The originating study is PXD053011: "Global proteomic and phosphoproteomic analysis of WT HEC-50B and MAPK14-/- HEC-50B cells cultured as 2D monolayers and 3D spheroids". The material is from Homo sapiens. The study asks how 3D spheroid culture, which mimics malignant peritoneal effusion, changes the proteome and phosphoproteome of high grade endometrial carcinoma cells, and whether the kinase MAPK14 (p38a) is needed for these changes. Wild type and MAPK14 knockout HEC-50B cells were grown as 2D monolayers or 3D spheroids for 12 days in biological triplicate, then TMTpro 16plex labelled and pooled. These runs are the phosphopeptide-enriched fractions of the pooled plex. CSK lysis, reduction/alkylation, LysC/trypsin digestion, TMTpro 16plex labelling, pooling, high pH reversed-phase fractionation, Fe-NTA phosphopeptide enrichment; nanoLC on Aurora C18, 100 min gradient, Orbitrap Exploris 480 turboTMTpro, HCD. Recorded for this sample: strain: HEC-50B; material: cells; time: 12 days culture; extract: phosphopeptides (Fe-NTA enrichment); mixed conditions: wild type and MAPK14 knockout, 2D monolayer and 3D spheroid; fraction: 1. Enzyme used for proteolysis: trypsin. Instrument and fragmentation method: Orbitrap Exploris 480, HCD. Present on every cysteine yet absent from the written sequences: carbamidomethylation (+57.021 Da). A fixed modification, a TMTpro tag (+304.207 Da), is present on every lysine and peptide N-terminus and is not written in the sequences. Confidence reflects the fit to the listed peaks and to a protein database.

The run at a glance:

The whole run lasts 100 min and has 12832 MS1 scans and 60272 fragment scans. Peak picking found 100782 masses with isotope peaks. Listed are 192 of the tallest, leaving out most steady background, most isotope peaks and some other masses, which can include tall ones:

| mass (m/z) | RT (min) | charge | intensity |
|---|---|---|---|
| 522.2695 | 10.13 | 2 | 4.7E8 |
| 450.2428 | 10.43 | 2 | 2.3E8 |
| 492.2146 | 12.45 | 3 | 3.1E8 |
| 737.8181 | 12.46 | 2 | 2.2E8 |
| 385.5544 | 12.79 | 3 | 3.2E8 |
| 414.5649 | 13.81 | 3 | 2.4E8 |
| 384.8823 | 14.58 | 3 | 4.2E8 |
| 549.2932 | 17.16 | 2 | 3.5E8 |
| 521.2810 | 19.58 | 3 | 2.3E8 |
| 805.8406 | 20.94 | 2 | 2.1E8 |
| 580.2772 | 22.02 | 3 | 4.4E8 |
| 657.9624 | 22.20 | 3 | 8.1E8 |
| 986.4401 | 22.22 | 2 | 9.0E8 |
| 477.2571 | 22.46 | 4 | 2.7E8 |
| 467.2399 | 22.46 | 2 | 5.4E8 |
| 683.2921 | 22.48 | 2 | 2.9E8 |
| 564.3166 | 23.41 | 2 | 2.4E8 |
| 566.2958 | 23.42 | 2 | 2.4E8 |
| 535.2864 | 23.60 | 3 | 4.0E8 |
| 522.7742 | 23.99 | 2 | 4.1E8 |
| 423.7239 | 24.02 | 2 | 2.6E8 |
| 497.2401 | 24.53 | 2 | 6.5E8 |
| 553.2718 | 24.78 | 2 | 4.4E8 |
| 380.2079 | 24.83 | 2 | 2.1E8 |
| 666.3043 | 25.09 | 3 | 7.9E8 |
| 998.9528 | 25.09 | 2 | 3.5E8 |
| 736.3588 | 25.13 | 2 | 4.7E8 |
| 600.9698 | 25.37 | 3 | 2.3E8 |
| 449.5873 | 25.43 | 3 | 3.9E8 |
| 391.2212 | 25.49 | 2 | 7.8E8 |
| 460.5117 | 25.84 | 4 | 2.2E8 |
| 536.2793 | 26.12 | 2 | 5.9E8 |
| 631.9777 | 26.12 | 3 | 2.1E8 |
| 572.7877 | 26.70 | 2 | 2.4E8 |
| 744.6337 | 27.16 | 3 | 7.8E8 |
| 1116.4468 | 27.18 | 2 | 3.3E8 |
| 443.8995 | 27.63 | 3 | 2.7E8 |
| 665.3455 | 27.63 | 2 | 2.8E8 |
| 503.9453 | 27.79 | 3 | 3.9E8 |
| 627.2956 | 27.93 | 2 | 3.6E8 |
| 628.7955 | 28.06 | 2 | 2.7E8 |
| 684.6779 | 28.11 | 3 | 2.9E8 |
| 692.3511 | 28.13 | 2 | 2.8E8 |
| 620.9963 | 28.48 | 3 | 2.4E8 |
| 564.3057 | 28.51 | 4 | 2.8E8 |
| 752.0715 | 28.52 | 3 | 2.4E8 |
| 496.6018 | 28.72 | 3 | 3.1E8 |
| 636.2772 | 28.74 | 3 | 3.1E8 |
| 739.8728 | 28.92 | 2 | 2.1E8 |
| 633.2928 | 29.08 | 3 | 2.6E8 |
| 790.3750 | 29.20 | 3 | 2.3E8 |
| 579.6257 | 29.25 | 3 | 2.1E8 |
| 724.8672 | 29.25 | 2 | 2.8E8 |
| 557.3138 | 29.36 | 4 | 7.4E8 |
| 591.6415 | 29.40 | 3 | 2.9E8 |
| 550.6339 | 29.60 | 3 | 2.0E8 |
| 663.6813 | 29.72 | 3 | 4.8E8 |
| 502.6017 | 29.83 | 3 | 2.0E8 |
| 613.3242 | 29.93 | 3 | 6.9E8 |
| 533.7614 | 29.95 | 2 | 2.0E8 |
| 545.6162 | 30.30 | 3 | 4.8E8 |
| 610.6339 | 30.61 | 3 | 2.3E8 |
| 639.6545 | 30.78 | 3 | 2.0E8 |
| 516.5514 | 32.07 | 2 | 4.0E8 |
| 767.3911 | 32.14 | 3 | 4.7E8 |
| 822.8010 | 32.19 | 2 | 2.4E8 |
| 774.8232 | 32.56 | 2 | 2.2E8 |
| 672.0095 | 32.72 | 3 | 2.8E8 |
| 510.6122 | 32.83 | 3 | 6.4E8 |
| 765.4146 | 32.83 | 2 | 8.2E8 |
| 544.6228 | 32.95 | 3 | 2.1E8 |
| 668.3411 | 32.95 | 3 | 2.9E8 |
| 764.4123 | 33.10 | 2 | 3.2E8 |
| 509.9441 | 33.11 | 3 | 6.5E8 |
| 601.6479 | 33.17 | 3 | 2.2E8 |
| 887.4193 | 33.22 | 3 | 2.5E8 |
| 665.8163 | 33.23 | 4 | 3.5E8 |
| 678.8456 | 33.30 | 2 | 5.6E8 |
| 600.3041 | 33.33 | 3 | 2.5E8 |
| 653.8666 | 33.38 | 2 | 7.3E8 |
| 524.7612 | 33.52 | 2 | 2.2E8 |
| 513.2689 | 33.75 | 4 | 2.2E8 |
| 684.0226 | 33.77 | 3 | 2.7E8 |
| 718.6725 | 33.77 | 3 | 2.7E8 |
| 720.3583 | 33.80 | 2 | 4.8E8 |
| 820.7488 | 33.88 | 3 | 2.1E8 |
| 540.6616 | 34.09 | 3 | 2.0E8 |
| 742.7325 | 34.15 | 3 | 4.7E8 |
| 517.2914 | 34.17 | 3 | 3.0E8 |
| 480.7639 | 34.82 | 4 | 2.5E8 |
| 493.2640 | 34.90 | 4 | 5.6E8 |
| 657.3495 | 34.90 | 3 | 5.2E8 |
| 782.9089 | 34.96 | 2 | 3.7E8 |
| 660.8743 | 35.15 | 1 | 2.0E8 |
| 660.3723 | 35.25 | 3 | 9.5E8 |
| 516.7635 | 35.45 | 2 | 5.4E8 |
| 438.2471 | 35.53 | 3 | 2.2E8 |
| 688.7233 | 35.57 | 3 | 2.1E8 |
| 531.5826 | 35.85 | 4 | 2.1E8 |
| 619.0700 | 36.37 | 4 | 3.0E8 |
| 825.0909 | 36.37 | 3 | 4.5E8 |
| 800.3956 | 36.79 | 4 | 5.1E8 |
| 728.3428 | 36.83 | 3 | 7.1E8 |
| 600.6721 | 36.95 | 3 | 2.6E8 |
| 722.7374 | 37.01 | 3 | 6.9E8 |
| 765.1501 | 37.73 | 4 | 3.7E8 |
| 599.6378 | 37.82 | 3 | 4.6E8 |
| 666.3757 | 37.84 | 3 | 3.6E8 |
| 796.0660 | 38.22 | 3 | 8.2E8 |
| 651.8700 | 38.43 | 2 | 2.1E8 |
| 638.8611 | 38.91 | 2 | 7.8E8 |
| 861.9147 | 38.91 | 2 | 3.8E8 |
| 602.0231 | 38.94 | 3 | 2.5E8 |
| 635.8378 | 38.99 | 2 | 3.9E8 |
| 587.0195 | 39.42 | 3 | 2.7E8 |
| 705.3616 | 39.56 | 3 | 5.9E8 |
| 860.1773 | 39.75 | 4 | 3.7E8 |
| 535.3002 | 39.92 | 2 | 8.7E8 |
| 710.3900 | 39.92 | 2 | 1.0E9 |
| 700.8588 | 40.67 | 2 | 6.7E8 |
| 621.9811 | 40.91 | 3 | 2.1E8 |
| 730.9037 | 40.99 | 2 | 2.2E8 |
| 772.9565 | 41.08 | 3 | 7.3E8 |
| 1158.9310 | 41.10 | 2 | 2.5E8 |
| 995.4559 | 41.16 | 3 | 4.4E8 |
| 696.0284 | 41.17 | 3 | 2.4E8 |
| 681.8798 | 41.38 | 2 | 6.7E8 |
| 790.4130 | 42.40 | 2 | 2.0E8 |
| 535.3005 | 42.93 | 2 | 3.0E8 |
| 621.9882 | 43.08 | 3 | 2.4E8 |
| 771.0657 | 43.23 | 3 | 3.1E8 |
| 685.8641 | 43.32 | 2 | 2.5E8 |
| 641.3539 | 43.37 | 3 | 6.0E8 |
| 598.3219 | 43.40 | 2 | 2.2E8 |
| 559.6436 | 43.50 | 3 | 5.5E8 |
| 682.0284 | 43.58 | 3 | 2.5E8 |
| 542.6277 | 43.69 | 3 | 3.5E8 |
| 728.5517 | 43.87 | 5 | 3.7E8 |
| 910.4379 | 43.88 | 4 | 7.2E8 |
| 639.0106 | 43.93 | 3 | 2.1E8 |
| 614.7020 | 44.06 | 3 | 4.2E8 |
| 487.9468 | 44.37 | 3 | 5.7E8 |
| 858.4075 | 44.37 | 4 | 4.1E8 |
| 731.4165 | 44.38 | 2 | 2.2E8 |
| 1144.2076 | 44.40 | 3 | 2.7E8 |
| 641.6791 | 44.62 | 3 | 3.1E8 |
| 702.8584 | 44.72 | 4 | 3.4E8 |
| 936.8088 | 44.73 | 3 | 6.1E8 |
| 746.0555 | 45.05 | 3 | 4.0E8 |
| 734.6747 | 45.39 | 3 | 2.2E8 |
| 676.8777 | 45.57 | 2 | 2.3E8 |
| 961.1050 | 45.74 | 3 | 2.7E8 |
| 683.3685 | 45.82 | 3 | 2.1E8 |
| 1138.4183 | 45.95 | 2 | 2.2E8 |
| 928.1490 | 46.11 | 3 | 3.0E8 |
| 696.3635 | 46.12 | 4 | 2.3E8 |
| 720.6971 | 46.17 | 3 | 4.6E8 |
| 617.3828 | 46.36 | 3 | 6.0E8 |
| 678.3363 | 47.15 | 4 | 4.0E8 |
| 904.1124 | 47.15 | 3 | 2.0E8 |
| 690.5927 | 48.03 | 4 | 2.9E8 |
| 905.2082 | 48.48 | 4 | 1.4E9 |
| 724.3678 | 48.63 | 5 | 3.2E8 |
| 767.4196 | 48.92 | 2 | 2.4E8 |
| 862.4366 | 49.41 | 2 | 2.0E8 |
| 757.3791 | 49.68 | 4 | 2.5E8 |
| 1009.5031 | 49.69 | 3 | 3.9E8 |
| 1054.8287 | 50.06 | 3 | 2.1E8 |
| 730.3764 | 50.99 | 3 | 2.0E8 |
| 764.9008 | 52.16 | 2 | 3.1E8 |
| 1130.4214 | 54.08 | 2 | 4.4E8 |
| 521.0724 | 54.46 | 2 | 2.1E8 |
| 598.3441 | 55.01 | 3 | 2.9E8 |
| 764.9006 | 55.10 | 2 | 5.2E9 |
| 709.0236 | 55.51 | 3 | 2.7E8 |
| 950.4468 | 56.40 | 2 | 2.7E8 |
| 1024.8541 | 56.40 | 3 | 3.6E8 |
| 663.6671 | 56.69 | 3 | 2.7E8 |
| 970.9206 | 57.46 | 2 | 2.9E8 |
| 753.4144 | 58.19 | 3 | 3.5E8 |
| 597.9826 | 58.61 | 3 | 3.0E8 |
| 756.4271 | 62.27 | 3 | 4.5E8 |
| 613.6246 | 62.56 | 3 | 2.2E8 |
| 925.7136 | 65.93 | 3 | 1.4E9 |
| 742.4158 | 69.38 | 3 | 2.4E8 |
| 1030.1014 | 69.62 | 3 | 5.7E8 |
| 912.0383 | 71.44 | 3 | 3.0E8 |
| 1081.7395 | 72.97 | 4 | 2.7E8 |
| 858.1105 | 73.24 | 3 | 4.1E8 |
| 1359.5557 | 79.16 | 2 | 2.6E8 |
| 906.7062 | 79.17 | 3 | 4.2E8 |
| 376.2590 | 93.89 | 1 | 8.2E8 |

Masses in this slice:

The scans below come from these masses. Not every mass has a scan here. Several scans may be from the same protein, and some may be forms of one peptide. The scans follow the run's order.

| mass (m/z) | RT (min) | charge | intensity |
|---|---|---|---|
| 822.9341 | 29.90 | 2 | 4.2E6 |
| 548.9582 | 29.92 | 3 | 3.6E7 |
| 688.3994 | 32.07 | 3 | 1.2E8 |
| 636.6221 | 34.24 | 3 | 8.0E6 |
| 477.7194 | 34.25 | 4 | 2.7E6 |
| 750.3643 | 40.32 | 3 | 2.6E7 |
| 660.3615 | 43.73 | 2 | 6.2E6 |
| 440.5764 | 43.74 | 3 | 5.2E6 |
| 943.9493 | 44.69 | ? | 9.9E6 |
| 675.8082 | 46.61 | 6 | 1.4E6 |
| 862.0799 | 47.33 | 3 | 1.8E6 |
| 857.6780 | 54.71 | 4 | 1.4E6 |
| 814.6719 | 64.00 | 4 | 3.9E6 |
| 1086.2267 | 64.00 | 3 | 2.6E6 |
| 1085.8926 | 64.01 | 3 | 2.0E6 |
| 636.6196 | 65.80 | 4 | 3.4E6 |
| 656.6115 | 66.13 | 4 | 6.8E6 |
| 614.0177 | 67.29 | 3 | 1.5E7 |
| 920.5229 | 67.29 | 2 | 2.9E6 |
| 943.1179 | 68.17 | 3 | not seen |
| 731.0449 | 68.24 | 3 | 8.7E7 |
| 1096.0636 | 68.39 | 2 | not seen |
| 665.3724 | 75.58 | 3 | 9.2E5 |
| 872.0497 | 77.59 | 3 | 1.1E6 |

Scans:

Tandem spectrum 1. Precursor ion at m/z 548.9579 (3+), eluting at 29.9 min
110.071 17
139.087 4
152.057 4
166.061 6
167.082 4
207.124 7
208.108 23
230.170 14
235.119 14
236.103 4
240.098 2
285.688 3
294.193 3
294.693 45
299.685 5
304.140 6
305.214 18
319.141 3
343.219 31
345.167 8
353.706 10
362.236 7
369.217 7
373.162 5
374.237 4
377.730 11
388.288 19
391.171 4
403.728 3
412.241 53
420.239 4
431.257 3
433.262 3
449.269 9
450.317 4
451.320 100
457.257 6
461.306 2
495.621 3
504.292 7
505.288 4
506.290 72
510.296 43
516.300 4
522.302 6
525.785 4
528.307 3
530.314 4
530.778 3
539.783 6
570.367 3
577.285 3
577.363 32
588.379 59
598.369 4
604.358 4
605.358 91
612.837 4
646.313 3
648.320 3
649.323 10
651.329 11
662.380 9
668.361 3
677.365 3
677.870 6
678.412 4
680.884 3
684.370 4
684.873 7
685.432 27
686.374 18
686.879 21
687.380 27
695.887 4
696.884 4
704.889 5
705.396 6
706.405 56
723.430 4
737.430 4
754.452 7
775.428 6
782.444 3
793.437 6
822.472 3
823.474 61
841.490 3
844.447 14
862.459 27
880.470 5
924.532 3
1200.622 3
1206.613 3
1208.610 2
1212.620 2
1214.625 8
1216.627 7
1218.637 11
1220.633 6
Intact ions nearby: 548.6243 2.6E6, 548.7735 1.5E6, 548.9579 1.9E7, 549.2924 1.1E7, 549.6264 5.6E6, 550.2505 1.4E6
ID: GSGVTSS[+79.9663]PHK
Match confidence: 0.99
Competing matches: n/a
Protein: Microtubule cross-linking factor 1 (MTCL1, Q9Y4B5)
Fragment assignments: 110.071 (immonium H), 207.124 (int. PH-CO), 235.119 (int. PH), 294.693 (y2^2), 305.214 (intact tag), 343.219 (y3^2), 362.236 (b1), 377.730 (y4-H3PO4^2), 431.257 (b2-H2O), 449.269 (b2), 451.320 (y1), 506.290 (b3), 516.300 (parent-H3PO4^3), 570.367 (y2-H2O), 577.363 (a4), 588.379 (y2), 605.358 (b4), 678.412 (a5), 685.432 (y3), 706.405 (b5), 754.452 (y4-H3PO4), 775.428 (b6-H2O), 793.437 (b6), 841.490 (y5-H3PO4), 862.459 (b7-H3PO4)

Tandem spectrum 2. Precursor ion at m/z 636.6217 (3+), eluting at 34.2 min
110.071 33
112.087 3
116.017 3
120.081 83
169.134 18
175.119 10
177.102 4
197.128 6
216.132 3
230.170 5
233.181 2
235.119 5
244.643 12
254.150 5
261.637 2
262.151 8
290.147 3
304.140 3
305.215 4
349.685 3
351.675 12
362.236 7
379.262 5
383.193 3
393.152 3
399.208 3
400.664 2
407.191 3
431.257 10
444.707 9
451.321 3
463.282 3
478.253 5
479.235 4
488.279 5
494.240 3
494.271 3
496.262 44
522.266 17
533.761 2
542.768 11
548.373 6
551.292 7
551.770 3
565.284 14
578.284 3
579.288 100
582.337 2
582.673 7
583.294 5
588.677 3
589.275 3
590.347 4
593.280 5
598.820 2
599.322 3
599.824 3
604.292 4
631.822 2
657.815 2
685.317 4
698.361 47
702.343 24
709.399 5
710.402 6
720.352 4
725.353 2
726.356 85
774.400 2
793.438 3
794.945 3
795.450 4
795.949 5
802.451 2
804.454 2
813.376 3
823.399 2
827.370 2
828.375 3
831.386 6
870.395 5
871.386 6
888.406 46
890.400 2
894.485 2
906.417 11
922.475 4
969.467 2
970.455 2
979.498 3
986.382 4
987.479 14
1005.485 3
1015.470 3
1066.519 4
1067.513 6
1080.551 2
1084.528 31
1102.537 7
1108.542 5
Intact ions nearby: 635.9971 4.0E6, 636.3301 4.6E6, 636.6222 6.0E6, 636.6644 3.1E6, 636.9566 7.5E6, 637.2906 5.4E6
ID: GCGFPVGEHS[+79.9663]PHSR
Match confidence: 0.99
Competing matches: n/a
Protein: Microtubule cross-linking factor 1 (MTCL1, Q9Y4B5)
Fragment assignments: 110.071 (immonium H), 112.087 (immonium R-NH3), 120.081 (immonium F), 169.134 (int. PV-CO), 175.119 (y1), 197.128 (int. PV), 235.119 (int. PH), 254.150 (int. PVG), 262.151 (y2), 305.215 (intact tag), 351.675 (y6-H3PO4^2), 362.236 (b1), 383.193 (int. PVGE), 399.208 (y3), 400.664 (y6^2), 444.707 (y8-H3PO4^2), 478.253 (y4-H2O), 479.235 (y4-NH3), 494.240 (y9-H3PO4^2), 494.271 (a2), 496.262 (y4), 522.266 (b2), 542.768 (y10-H3PO4^2), 551.292 (a3), 565.284 (y5-H3PO4), 579.288 (b3), 657.815 (b10-H3PO4^2), 698.361 (a4), 702.343 (y6-H3PO4), 726.356 (b4), 831.386 (y7-H3PO4), 888.406 (y8-H3PO4), 894.485 (a6), 922.475 (b6), 979.498 (b7), 986.382 (y8), 987.479 (y9-H3PO4), 1080.551 (a8), 1084.528 (y10-H3PO4), 1108.542 (b8)

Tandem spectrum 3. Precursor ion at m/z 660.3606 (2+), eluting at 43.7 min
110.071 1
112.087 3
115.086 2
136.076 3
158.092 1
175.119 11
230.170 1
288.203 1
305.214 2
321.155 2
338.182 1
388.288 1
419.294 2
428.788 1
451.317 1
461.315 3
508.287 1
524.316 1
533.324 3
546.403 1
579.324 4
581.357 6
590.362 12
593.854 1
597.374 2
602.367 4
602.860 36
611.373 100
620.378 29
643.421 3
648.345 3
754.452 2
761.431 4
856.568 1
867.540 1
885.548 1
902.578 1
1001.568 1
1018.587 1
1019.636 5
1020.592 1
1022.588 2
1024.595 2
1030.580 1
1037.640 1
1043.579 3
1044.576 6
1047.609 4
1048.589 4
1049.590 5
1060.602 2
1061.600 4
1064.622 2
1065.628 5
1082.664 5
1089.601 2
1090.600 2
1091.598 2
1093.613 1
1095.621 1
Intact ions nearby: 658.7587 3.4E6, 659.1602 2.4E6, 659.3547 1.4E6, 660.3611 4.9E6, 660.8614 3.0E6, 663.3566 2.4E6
ID: RLS[+79.9663]AGLYR
Match confidence: 0.99
Competing matches: n/a
Protein: NGFI-A-binding protein 1 (NAB1, Q13506)
Fragment assignments: 112.087 (immonium R-NH3), 136.076 (immonium Y), 158.092 (y1-NH3), 175.119 (y1), 305.214 (intact tag), 321.155 (y2-NH3), 338.182 (y2), 461.315 (b1), 508.287 (y4), 524.316 (b7-H3PO4^2), 546.403 (a2), 579.324 (y5), 611.373 (parent-H3PO4^2), 643.421 (b3-H3PO4), 648.345 (y6-H3PO4), 761.431 (y7-H3PO4)

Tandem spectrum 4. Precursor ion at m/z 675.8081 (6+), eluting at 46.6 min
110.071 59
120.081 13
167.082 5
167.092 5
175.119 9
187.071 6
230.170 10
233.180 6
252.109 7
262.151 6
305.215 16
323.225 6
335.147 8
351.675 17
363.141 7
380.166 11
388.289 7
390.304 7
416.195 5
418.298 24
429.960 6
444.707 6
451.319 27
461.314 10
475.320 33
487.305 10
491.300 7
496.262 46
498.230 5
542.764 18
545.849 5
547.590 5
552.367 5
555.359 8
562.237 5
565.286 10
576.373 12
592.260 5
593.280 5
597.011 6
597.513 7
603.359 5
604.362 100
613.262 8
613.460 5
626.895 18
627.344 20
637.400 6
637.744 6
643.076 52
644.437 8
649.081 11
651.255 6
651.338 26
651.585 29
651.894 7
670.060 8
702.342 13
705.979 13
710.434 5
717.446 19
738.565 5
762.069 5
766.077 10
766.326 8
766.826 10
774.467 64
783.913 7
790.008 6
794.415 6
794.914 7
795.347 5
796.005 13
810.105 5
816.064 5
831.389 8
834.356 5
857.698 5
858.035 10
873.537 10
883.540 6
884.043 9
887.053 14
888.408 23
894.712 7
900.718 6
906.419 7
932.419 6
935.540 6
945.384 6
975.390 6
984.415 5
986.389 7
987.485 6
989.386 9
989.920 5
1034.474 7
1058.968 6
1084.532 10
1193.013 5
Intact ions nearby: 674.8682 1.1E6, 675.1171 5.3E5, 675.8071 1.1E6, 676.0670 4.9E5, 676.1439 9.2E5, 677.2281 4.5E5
ID: LGELGVQGGHQADGPDHDSDRGCGFPVGEHS[+79.9663]PHSR picked at isotope +1
Match confidence: 0.98
Competing matches: n/a
Protein: Microtubule cross-linking factor 1 (MTCL1, Q9Y4B5)
Fragment assignments: 110.071 (immonium H), 120.081 (immonium F), 175.119 (y1), 187.071 (int. GE), 252.109 (int. GGH), 262.151 (y2), 305.215 (intact tag), 351.675 (y6-H3PO4^2), 380.166 (int. QGGH), 390.304 (a1), 416.195 (y7-H3PO4^2), 418.298 (b1), 444.707 (y8-H3PO4^2), 475.320 (b2), 496.262 (y4), 542.764 (y10-H3PO4^2), 565.286 (y5-H3PO4), 576.373 (a3), 604.362 (b3), 702.342 (y6-H3PO4), 717.446 (b4), 774.467 (b5), 783.913 (b13^2), 816.064 (b21^3), 831.389 (y7-H3PO4), 873.537 (b6), 888.408 (b23^3), 932.419 (y17-H3PO4^2), 986.389 (y8), 1084.532 (y10-H3PO4), 1193.013 (y22-H3PO4^2)

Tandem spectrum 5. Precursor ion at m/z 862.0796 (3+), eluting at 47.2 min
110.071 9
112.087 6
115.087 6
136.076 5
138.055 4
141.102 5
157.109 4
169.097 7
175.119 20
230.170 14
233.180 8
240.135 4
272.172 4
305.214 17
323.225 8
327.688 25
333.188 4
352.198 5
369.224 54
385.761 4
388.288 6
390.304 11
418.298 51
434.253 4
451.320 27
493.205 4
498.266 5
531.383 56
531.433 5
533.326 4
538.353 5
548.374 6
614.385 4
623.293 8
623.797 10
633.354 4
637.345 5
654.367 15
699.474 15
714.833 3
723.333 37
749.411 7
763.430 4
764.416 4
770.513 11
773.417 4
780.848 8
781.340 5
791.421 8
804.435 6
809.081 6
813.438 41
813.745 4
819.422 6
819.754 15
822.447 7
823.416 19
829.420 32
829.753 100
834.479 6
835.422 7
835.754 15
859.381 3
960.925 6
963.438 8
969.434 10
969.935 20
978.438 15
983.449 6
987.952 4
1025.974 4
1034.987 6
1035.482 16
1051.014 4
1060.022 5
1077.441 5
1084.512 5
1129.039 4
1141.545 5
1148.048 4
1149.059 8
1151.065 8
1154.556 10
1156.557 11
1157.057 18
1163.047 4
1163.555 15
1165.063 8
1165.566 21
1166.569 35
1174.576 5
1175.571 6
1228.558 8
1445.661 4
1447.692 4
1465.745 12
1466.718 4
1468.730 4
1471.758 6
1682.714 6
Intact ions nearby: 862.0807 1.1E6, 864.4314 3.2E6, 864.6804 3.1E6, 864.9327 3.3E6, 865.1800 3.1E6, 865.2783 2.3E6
ID: LLPAAS[+79.9663]SDAESGTGSSDREPPR
Match confidence: 0.55
Competing matches: LLPAASS[+79.9663]DAESGTGSSDREPPR (confidence 0.40)
Too few site-determining ions to place the modification firmly.
Protein: Microtubule cross-linking factor 1 (MTCL1, Q9Y4B5)
Fragment assignments (best match): 112.087 (immonium R-NH3), 157.109 (y1-H2O), 175.119 (y1), 240.135 (int. PAA), 272.172 (y2), 305.214 (intact tag), 327.688 (y5^2), 352.198 (y3-NH3), 369.224 (y3), 390.304 (a1), 418.298 (b1), 498.266 (y4), 531.383 (b2), 623.293 (y12^2), 623.797 (y12^2 isotope), 637.345 (y5-NH3), 654.367 (y5), 699.474 (b4), 723.333 (y14^2), 770.513 (b5), 780.848 (y15^2), 829.420 (parent-H3PO4^3), 978.438 (y20-H3PO4^2), 983.449 (y9-NH3), 1034.987 (b18-H2O^2), 1228.558 (y12-NH3), 1445.661 (y14)

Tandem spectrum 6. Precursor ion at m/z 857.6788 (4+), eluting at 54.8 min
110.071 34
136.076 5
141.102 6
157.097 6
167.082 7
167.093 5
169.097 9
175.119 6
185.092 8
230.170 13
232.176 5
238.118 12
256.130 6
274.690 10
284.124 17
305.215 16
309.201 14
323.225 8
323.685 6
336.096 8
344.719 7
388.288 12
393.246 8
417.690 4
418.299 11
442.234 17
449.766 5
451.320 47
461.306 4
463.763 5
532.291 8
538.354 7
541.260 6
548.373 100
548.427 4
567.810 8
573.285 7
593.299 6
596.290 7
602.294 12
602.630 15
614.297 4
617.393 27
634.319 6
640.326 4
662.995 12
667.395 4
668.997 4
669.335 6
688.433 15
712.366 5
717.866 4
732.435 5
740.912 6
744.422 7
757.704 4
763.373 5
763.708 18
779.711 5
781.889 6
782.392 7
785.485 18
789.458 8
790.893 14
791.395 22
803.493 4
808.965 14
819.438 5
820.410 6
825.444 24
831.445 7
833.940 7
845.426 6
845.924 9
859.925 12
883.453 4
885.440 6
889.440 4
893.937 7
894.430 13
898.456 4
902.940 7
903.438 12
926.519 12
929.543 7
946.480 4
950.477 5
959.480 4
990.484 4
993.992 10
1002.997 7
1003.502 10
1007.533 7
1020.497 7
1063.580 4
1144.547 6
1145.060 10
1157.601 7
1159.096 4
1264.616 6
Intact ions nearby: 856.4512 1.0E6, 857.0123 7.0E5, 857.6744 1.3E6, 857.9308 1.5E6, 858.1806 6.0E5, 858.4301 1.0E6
ID: LWQGHHATESEHSLSPADLGSPAS[+79.9663]PK
Match confidence: 0.99
Competing matches: n/a
Protein: NGFI-A-binding protein 1 (NAB1, Q13506)
Fragment assignments: 110.071 (immonium H), 141.102 (int. PA-CO), 157.097 (int. SP-CO), 167.082 (int. SP-H2O), 169.097 (int. PA), 185.092 (int. SP), 238.118 (int. SPA-H2O), 256.130 (int. SPA), 274.690 (y2^2), 284.124 (int. PAD), 305.215 (intact tag), 309.201 (y3-H3PO4^2), 336.096 (int. PAS[+79.9663]), 344.719 (y4-H3PO4^2), 393.246 (y5-H3PO4^2), 418.299 (b1), 442.234 (y5^2), 451.320 (y1), 463.763 (b5^2), 532.291 (b6^2), 541.260 (int. PADLGS), 548.373 (y2), 567.810 (b7^2), 573.285 (b12^3), 602.294 (b13^3), 602.630 (b13^3 isotope), 617.393 (y3-H3PO4), 668.997 (b15^3), 669.335 (b15^3 isotope), 688.433 (y4-H3PO4), 712.366 (y11^2), 732.435 (b3), 763.373 (b18^3), 781.889 (b11-H2O^2), 782.392 (b11-H2O^2 isotope), 785.485 (y5-H3PO4), 789.458 (b4), 790.893 (b11^2), 791.395 (b11^2 isotope), 883.453 (y5), 893.937 (b13-H2O^2), 894.430 (b13-NH3^2), 902.940 (b13^2), 903.438 (b13^2 isotope), 926.519 (b5), 929.543 (y7-H3PO4), 950.477 (b14-H2O^2), 959.480 (b14^2), 993.992 (b15-H2O^2), 1002.997 (b15^2), 1003.502 (b15^2 isotope), 1063.580 (b6), 1144.547 (b18^2), 1264.616 (b21-NH3^2)

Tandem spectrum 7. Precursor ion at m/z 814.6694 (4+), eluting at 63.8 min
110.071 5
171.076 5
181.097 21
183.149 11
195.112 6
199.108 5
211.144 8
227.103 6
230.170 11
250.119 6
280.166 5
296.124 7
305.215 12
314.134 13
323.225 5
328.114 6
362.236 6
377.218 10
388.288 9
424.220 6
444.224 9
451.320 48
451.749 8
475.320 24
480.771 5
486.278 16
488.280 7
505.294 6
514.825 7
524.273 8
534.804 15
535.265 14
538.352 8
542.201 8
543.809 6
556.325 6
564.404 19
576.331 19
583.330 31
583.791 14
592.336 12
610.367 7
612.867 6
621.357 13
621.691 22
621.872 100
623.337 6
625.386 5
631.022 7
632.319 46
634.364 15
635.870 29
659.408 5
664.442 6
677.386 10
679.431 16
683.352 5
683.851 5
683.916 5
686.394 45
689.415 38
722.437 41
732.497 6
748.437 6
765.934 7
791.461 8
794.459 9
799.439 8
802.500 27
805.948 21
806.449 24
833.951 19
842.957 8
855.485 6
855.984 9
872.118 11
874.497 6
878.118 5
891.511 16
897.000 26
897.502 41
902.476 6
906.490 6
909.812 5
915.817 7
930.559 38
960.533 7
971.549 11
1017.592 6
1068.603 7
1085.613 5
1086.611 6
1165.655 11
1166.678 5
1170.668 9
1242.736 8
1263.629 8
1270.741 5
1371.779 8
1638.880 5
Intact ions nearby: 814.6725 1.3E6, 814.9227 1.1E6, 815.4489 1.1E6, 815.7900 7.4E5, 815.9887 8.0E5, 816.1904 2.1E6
ID: GLPSTSSKEDVT[+79.9663]PPLS[+79.9663]PDDLK
Match confidence: 0.99
Competing matches: n/a
Protein: Microtubule cross-linking factor 1 (MTCL1, Q9Y4B5)
Fragment assignments: 305.215 (intact tag), 362.236 (b1), 451.320 (y1), 475.320 (b2), 480.771 (y6-H3PO4^2), 564.404 (y2), 634.364 (y9-H3PO4^2), 659.408 (b4), 679.431 (y3), 683.352 (y9^2), 683.851 (y9^2 isotope), 683.916 (b8^2), 748.437 (b9^2), 794.459 (y4), 805.948 (b10^2), 806.449 (b10^2 isotope), 855.485 (b11^2), 855.984 (b11^2 isotope), 891.511 (y5), 897.000 (b12-H3PO4^2), 897.502 (b12-H3PO4^2 isotope), 960.533 (y6-H3PO4), 1170.668 (y8-H3PO4)

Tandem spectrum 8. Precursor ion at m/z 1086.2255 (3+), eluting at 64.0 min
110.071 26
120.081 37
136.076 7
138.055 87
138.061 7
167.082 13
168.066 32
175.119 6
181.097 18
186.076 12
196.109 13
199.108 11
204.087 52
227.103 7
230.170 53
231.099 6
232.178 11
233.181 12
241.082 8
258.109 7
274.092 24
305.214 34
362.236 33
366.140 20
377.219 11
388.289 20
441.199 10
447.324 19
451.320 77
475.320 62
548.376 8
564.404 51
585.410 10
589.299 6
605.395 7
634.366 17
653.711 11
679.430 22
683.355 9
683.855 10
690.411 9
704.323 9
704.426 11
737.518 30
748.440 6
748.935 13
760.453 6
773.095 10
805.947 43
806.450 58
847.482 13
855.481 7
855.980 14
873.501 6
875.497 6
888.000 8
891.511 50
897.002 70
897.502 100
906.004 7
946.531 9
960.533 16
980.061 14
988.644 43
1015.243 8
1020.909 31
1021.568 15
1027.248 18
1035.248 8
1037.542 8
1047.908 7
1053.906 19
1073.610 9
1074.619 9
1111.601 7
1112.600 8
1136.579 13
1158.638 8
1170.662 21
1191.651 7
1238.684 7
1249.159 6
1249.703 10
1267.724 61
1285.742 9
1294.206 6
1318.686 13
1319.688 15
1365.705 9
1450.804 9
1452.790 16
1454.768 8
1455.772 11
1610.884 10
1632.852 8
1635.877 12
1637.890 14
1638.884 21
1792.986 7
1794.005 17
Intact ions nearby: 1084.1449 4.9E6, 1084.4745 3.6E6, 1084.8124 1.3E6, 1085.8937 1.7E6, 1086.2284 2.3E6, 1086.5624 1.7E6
ID: GLPSTSSKEDVT[+79.9663]PPLS[+79.9663]PDDLK picked at isotope +1
Match confidence: 0.99
Competing matches: n/a
Protein: Microtubule cross-linking factor 1 (MTCL1, Q9Y4B5)
Fragment assignments: 305.214 (intact tag), 362.236 (b1), 441.199 (int. PDDL), 447.324 (a2), 451.320 (y1), 475.320 (b2), 564.404 (y2), 634.366 (y9-H3PO4^2), 679.430 (y3), 683.355 (y9^2), 683.855 (y9^2 isotope), 748.440 (b9^2), 748.935 (b9^2 isotope), 760.453 (b5), 805.947 (b10^2), 806.450 (b10^2 isotope), 847.482 (b6), 855.481 (b11^2), 855.980 (b11^2 isotope), 873.501 (y5-H2O), 891.511 (y5), 897.002 (b12-H3PO4^2), 897.502 (b12-H3PO4^2 isotope), 960.533 (y6-H3PO4), 1073.610 (y7-H3PO4), 1074.619 (y7-H3PO4 isotope), 1112.600 (y14-H3PO4^2), 1170.662 (y8-H3PO4), 1267.724 (y9-H3PO4), 1365.705 (y9), 1610.884 (b10), 1792.986 (b12-H3PO4), 1794.005 (b12-H3PO4 isotope)

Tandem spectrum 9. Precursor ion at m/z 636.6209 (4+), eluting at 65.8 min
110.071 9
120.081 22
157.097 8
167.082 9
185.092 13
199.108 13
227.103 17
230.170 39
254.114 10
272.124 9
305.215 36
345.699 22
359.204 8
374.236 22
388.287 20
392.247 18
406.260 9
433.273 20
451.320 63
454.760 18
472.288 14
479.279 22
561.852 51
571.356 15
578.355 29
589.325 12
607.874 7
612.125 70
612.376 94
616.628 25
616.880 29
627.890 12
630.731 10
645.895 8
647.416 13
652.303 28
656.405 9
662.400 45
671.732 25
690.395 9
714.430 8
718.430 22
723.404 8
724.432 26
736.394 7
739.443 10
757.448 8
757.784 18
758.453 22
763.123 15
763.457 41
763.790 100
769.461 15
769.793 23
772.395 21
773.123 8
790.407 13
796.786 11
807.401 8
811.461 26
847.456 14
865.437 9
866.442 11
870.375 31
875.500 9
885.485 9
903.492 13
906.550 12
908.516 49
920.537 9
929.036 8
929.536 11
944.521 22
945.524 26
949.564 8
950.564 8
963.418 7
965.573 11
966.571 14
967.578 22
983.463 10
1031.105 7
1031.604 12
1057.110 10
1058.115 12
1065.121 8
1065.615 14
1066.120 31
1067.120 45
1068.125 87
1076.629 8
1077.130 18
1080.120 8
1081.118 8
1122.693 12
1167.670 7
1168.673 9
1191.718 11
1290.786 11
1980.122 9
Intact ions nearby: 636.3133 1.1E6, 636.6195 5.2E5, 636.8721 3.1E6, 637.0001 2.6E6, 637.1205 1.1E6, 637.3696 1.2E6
ID: SSPFKVS[+79.9663]PLTFGRK
Match confidence: 0.99
Competing matches: n/a
Protein: Caveolae-associated protein 2 (CAVIN2, O95810)
Fragment assignments: 120.081 (immonium F), 305.215 (intact tag), 392.247 (b1), 406.260 (y4^2), 451.320 (y1), 479.279 (b2), 561.852 (y7^2), 578.355 (b5^2), 612.125 (parent-H3PO4^4), 612.376 (parent-H3PO4^4 isotope), 627.890 (b6^2), 645.895 (y9-H3PO4^2), 647.416 (y3-NH3), 662.400 (b7-H3PO4^2), 723.404 (b4), 1122.693 (y7), 1191.718 (y8-H3PO4), 1290.786 (y9-H3PO4)

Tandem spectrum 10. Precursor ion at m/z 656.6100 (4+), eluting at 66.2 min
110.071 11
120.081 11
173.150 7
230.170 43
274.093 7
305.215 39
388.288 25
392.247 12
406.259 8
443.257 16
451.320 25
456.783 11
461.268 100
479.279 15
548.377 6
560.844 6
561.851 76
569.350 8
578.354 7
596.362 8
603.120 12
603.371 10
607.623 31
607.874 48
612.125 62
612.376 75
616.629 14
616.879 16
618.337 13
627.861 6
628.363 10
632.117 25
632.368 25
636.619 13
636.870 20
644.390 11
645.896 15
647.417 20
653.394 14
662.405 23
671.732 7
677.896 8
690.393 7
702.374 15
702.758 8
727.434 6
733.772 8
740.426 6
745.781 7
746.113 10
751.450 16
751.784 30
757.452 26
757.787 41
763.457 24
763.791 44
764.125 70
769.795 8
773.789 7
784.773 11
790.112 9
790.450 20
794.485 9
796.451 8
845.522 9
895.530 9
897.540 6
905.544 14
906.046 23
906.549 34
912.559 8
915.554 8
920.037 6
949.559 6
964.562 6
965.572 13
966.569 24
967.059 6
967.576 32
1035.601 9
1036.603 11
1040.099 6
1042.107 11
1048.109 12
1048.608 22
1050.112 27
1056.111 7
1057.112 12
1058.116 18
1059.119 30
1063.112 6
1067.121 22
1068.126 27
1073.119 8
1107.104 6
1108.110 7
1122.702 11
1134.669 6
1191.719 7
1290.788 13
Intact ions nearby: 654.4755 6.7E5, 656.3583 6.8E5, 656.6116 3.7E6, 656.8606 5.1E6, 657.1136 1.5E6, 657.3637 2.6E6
Against scan 9, the neutral mass is about 79.96 Da heavier. Recurring here: that scan's b1, y1, y4^2, y7 and y7^2. Shifted by that mass, divided by the ion's charge: that scan's b5^2 to 618.337.
ID: SS[+79.9663]PFKVS[+79.9663]PLTFGRK
Match confidence: 0.98
Competing matches: n/a
Protein: Caveolae-associated protein 2 (CAVIN2, O95810)
Fragment assignments: 120.081 (immonium F), 305.215 (intact tag), 392.247 (b1), 406.259 (y4^2), 451.320 (y1), 456.783 (y5^2), 461.268 (b2-H3PO4), 561.851 (y7^2), 569.350 (b5-H3PO4^2), 596.362 (y8-H3PO4^2), 618.337 (b5^2), 632.117 (parent-H3PO4^4), 632.368 (parent-H3PO4^4 isotope), 645.896 (y9-H3PO4^2), 647.417 (y3-NH3), 794.485 (y4-NH3), 895.530 (y5-NH3), 912.559 (y5), 1122.702 (y7), 1191.719 (y8-H3PO4), 1290.788 (y9-H3PO4)

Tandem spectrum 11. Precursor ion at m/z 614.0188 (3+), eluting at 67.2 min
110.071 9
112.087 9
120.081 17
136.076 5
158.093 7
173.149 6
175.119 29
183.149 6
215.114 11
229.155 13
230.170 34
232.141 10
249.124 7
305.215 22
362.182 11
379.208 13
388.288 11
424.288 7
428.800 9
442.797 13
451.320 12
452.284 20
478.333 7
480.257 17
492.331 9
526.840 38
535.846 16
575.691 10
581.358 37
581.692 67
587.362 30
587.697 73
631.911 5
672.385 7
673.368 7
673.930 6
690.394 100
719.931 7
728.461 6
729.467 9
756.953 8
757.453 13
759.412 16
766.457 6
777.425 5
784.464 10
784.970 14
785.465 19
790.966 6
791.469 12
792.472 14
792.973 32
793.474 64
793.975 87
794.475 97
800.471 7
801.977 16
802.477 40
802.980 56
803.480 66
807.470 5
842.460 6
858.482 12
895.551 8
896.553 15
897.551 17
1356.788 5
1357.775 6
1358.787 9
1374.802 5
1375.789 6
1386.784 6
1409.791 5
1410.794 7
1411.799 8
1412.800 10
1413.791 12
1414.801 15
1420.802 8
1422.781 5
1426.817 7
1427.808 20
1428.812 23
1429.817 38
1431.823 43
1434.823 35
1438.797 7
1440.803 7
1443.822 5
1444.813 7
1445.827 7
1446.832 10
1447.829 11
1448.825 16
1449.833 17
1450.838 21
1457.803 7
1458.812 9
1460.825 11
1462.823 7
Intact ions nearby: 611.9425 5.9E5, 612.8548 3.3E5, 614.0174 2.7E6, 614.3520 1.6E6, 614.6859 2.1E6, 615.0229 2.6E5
ID: FKVS[+79.9663]PLTFGR
Match confidence: 0.99
Competing matches: n/a
Protein: Caveolae-associated protein 2 (CAVIN2, O95810)
Fragment assignments: 112.087 (immonium R-NH3), 120.081 (immonium F), 158.093 (y1-NH3), 175.119 (y1), 215.114 (y2-NH3), 232.141 (y2), 305.215 (intact tag), 362.182 (y3-NH3), 379.208 (y3), 424.288 (a1), 442.797 (b2^2), 452.284 (b1), 480.257 (y4), 492.331 (b3^2), 526.840 (b4-H3PO4^2), 581.358 (parent-H3PO4^3), 581.692 (parent-H3PO4^3 isotope), 631.911 (b6-H3PO4^2), 672.385 (y6-H2O), 673.368 (y6-NH3), 690.394 (y6), 759.412 (y7-H3PO4), 858.482 (y8-H3PO4), 1443.822 (b7-H2O), 1444.813 (b7-NH3), 1445.827 (b7-NH3 isotope), 1446.832 (b7-NH3 2nd isotope), 1447.829 (b7-NH3 3rd isotope)

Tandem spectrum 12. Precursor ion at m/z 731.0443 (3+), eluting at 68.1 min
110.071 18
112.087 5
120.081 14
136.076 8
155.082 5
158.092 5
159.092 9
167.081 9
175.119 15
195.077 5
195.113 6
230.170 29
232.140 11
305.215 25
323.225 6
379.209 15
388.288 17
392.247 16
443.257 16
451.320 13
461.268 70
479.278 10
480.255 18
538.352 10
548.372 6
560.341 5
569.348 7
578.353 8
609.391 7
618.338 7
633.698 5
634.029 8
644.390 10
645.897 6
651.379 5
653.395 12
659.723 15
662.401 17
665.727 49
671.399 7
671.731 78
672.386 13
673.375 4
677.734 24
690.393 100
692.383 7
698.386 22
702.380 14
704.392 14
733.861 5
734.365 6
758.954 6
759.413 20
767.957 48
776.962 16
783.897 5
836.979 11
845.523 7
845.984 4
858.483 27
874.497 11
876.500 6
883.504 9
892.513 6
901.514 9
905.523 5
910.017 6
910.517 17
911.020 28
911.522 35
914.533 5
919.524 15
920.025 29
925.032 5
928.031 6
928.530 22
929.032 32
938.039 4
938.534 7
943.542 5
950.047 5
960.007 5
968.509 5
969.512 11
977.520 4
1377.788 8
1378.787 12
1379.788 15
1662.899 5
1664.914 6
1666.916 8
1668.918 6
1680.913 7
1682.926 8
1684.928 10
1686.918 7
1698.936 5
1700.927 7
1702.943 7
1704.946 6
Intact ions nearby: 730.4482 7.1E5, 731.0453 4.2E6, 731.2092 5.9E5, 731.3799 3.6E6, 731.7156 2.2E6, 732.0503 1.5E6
Relative to scan 11, the neutral mass is about 351.08 Da heavier. The peaks in common include that scan's y1, y2, y3, y4 and y6. Moved by the same mass, divided by the ion's charge: that scan's b2^2 to 618.338 (b5^2 here).
ID: SS[+79.9663]PFKVS[+79.9663]PLTFGR
Match confidence: 0.99
Competing matches: n/a
Protein: Caveolae-associated protein 2 (CAVIN2, O95810)
Fragment assignments: 112.087 (immonium R-NH3), 120.081 (immonium F), 158.092 (y1-NH3), 175.119 (y1), 232.140 (y2), 305.215 (intact tag), 379.209 (y3), 392.247 (b1), 461.268 (b2-H3PO4), 480.255 (y4), 569.348 (b5-H3PO4^2), 618.338 (b5^2), 645.897 (y9-H3PO4^2), 672.386 (y6-H2O), 690.393 (y6), 698.386 (parent-H3PO4^3), 702.380 (b7-H3PO4^2), 759.413 (y7-H3PO4), 767.957 (y11-H3PO4^2), 858.483 (y8-H3PO4)

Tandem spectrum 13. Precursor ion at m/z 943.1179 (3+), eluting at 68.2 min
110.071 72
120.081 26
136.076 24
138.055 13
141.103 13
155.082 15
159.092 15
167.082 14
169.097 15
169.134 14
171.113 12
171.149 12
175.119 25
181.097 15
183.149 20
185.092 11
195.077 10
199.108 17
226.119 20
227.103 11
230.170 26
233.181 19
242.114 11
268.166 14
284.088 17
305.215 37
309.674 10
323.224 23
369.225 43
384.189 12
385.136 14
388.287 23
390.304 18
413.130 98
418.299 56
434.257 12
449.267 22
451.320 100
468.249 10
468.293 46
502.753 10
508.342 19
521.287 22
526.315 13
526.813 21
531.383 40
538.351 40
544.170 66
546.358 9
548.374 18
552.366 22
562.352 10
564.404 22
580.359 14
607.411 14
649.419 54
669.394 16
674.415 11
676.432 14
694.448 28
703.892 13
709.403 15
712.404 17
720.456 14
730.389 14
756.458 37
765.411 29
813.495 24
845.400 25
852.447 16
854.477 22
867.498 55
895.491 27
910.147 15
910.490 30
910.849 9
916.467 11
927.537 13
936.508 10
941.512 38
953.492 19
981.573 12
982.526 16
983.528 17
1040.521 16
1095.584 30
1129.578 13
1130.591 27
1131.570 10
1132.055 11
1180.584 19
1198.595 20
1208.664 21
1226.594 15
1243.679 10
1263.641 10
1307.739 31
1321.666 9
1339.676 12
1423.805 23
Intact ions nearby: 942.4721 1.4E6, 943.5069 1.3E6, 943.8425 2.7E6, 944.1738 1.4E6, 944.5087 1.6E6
ID: ESPFSTSAS[+79.9663]PLLSGSQHFDVPPR
Match confidence: 0.80
Competing matches: ESPFSTSASPLLSGS[+79.9663]QHFDVPPR (confidence 0.05); something unlisted (confidence 0.15)
Too few site-determining ions to place the modification firmly.
Protein: Exportin-1 (XPO1, O14980)
Fragment assignments (best match): 110.071 (immonium H), 120.081 (immonium F), 175.119 (y1), 305.215 (intact tag), 369.225 (y3), 434.257 (b1), 468.293 (y4), 521.287 (b2), 730.389 (y6), 765.411 (b4), 852.447 (b5), 953.492 (b6), 1040.521 (b7), 1180.584 (b9-H3PO4), 1226.594 (y11), 1321.666 (y12-H2O), 1339.676 (y12)

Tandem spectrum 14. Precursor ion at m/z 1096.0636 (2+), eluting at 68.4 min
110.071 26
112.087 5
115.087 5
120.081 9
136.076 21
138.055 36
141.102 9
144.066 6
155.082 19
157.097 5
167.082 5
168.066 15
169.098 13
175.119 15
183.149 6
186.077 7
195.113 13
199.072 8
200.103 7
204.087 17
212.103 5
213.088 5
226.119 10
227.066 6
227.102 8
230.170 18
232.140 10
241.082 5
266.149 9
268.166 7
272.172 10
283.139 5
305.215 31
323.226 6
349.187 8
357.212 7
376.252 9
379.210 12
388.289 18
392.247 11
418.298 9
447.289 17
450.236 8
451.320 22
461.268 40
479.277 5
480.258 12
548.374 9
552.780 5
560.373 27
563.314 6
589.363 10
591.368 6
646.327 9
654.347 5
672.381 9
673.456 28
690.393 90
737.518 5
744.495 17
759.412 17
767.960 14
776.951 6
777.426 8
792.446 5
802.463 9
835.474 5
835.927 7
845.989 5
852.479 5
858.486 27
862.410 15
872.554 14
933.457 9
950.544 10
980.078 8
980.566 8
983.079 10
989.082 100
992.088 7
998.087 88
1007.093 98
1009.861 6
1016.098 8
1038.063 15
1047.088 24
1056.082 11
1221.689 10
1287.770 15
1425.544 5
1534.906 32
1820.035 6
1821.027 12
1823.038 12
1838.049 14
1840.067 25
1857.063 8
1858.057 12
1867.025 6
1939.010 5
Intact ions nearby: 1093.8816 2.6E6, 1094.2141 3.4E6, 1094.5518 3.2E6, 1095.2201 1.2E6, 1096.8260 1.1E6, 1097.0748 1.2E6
Same neutral mass as scan 12, in a different charge state and at about the same time. Recurring here: that scan's b1, y1, y2, y3, y4 and y6.
ID: SS[+79.9663]PFKVS[+79.9663]PLTFGR
Match confidence: 0.99
Competing matches: n/a
Protein: Caveolae-associated protein 2 (CAVIN2, O95810)
Fragment assignments: 112.087 (immonium R-NH3), 120.081 (immonium F), 175.119 (y1), 232.140 (y2), 305.215 (intact tag), 379.210 (y3), 392.247 (b1), 461.268 (b2-H3PO4), 480.258 (y4), 672.381 (y6-H2O), 690.393 (y6), 759.412 (y7-H3PO4), 767.960 (y11-H3PO4^2), 858.486 (y8-H3PO4), 1534.906 (y11-H3PO4)

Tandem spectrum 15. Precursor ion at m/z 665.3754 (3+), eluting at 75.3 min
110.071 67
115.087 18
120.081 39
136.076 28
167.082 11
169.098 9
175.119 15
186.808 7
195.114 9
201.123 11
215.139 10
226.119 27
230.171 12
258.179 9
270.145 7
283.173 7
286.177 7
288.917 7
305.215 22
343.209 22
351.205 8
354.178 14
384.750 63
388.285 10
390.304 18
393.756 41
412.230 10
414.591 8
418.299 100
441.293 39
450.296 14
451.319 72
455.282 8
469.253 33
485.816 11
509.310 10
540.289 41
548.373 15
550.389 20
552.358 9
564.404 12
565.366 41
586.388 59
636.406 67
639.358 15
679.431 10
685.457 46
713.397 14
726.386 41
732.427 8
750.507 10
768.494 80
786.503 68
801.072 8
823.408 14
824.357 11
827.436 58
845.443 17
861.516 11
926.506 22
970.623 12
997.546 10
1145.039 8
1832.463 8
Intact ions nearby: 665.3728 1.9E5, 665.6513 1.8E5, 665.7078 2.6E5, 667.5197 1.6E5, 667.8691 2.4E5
ID: IPAVTLAVTSVAGS[+79.9663]PAR
Match confidence: 0.90
Competing matches: n/a
Protein: Microtubule cross-linking factor 1 (MTCL1, Q9Y4B5)
Fragment assignments: 169.098 (int. PA), 175.119 (y1), 201.123 (int. VT), 215.139 (int. TL), 286.177 (int. TLA), 305.215 (intact tag), 343.209 (y3), 390.304 (a1), 412.230 (y4-H3PO4), 418.299 (b1), 469.253 (y5-H3PO4), 540.289 (y6-H3PO4), 586.388 (b3), 639.358 (y7-H3PO4), 685.457 (b4), 726.386 (y8-H3PO4), 768.494 (b5-H2O), 786.503 (b5), 827.436 (y9-H3PO4), 926.506 (y10-H3PO4), 970.623 (b7), 997.546 (y11-H3PO4)

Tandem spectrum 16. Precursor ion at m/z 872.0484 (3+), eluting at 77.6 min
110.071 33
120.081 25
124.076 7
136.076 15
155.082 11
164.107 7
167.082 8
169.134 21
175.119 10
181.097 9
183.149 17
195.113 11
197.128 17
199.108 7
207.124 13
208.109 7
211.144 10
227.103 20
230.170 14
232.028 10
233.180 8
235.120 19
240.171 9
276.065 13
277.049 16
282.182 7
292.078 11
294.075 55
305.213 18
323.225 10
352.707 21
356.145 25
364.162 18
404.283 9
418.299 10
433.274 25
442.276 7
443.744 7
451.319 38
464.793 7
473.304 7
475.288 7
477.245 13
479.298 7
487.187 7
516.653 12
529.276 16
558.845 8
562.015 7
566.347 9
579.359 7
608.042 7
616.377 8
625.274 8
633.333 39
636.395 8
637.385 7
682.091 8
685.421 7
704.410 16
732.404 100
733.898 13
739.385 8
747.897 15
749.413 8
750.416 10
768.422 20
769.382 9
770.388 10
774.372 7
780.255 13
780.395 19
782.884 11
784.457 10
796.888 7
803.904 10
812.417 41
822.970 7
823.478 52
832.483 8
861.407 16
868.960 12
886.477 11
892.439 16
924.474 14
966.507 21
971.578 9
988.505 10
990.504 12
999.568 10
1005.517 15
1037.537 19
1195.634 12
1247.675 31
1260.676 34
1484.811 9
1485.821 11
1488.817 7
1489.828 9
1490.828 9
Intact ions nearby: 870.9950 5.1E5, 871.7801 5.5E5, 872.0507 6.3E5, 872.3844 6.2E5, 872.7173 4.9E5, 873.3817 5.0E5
ID: QMS[+79.9663]VPGIFNPHEIPEEMCD
Match confidence: 0.99
Competing matches: n/a
Protein: Exportin-1 (XPO1, O14980)
Fragment assignments: 110.071 (immonium H), 120.081 (immonium F), 276.065 (y2-H2O), 294.075 (y2), 305.213 (intact tag), 356.145 (int. PEE), 364.162 (int. PHE), 433.274 (b1), 477.245 (int. PHEI), 487.187 (int. PEEM), 529.276 (int. PGIFN), 633.333 (b3-H3PO4), 732.404 (b4-H3PO4), 747.897 (b11-H3PO4^2), 780.255 (y6), 796.888 (b11^2), 812.417 (b12-H3PO4^2), 861.407 (b12^2), 868.960 (b13-H3PO4^2), 886.477 (b6-H3PO4), 999.568 (b7-H3PO4), 1260.676 (b9-H3PO4)

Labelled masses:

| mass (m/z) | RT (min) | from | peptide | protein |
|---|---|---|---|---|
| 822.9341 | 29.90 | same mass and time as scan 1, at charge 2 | GSGVTSS[+79.9663]PHK | MTCL1 |
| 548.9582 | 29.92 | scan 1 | GSGVTSS[+79.9663]PHK | MTCL1 |
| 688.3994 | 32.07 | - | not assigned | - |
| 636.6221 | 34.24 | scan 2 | GCGFPVGEHS[+79.9663]PHSR | MTCL1 |
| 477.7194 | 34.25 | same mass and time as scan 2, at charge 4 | GCGFPVGEHS[+79.9663]PHSR | MTCL1 |
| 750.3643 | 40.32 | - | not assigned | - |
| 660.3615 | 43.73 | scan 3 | RLS[+79.9663]AGLYR | NAB1 |
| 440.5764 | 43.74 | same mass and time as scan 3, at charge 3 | RLS[+79.9663]AGLYR | NAB1 |
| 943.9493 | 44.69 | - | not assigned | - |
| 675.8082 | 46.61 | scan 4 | LGELGVQGGHQADGPDHDSDRGCGFPVGEHS[+79.9663]PHSR picked at isotope +1 | MTCL1 |
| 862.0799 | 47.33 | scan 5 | LLPAAS[+79.9663]SDAESGTGSSDREPPR (site uncertain) | MTCL1 |
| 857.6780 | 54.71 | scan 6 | LWQGHHATESEHSLSPADLGSPAS[+79.9663]PK | NAB1 |
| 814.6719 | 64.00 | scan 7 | GLPSTSSKEDVT[+79.9663]PPLS[+79.9663]PDDLK | MTCL1 |
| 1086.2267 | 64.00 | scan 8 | GLPSTSSKEDVT[+79.9663]PPLS[+79.9663]PDDLK picked at isotope +1 | MTCL1 |
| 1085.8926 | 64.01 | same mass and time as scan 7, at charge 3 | GLPSTSSKEDVT[+79.9663]PPLS[+79.9663]PDDLK | MTCL1 |
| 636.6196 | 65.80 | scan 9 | SSPFKVS[+79.9663]PLTFGRK | CAVIN2 |
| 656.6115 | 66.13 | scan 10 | SS[+79.9663]PFKVS[+79.9663]PLTFGRK | CAVIN2 |
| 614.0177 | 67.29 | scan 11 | FKVS[+79.9663]PLTFGR | CAVIN2 |
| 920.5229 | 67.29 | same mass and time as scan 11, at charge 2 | FKVS[+79.9663]PLTFGR | CAVIN2 |
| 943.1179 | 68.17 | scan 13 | ESPFSTSAS[+79.9663]PLLSGSQHFDVPPR (site uncertain) | XPO1 |
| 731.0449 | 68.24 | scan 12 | SS[+79.9663]PFKVS[+79.9663]PLTFGR | CAVIN2 |
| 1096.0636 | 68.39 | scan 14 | SS[+79.9663]PFKVS[+79.9663]PLTFGR | CAVIN2 |
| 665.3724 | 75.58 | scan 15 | IPAVTLAVTSVAGS[+79.9663]PAR | MTCL1 |
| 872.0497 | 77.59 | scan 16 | QMS[+79.9663]VPGIFNPHEIPEEMCD | XPO1 |

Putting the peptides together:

- Scans 1, 2, 4, 5, 7, 8 and 15: 6 peptides of Microtubule cross-linking factor 1 (MTCL1, Q9Y4B5). These scans cover residues 183-199, 226-247, 1076-1110, 1406-1426 and 1655-1664 of its 1905 residues.
- Scans 3 and 6: 2 peptides of NGFI-A-binding protein 1 (NAB1, Q13506). These scans cover residues 160-185 and 393-400 of its 487 residues.
- Scans 9, 10, 11, 12 and 14: 3 peptides of Caveolae-associated protein 2 (CAVIN2, O95810). These scans cover residues 287-300 of its 425 residues.
- Scans 13 and 16: 2 peptides of Exportin-1 (XPO1, O14980). These scans cover residues 383-405 and 1053-1071 of its 1071 residues.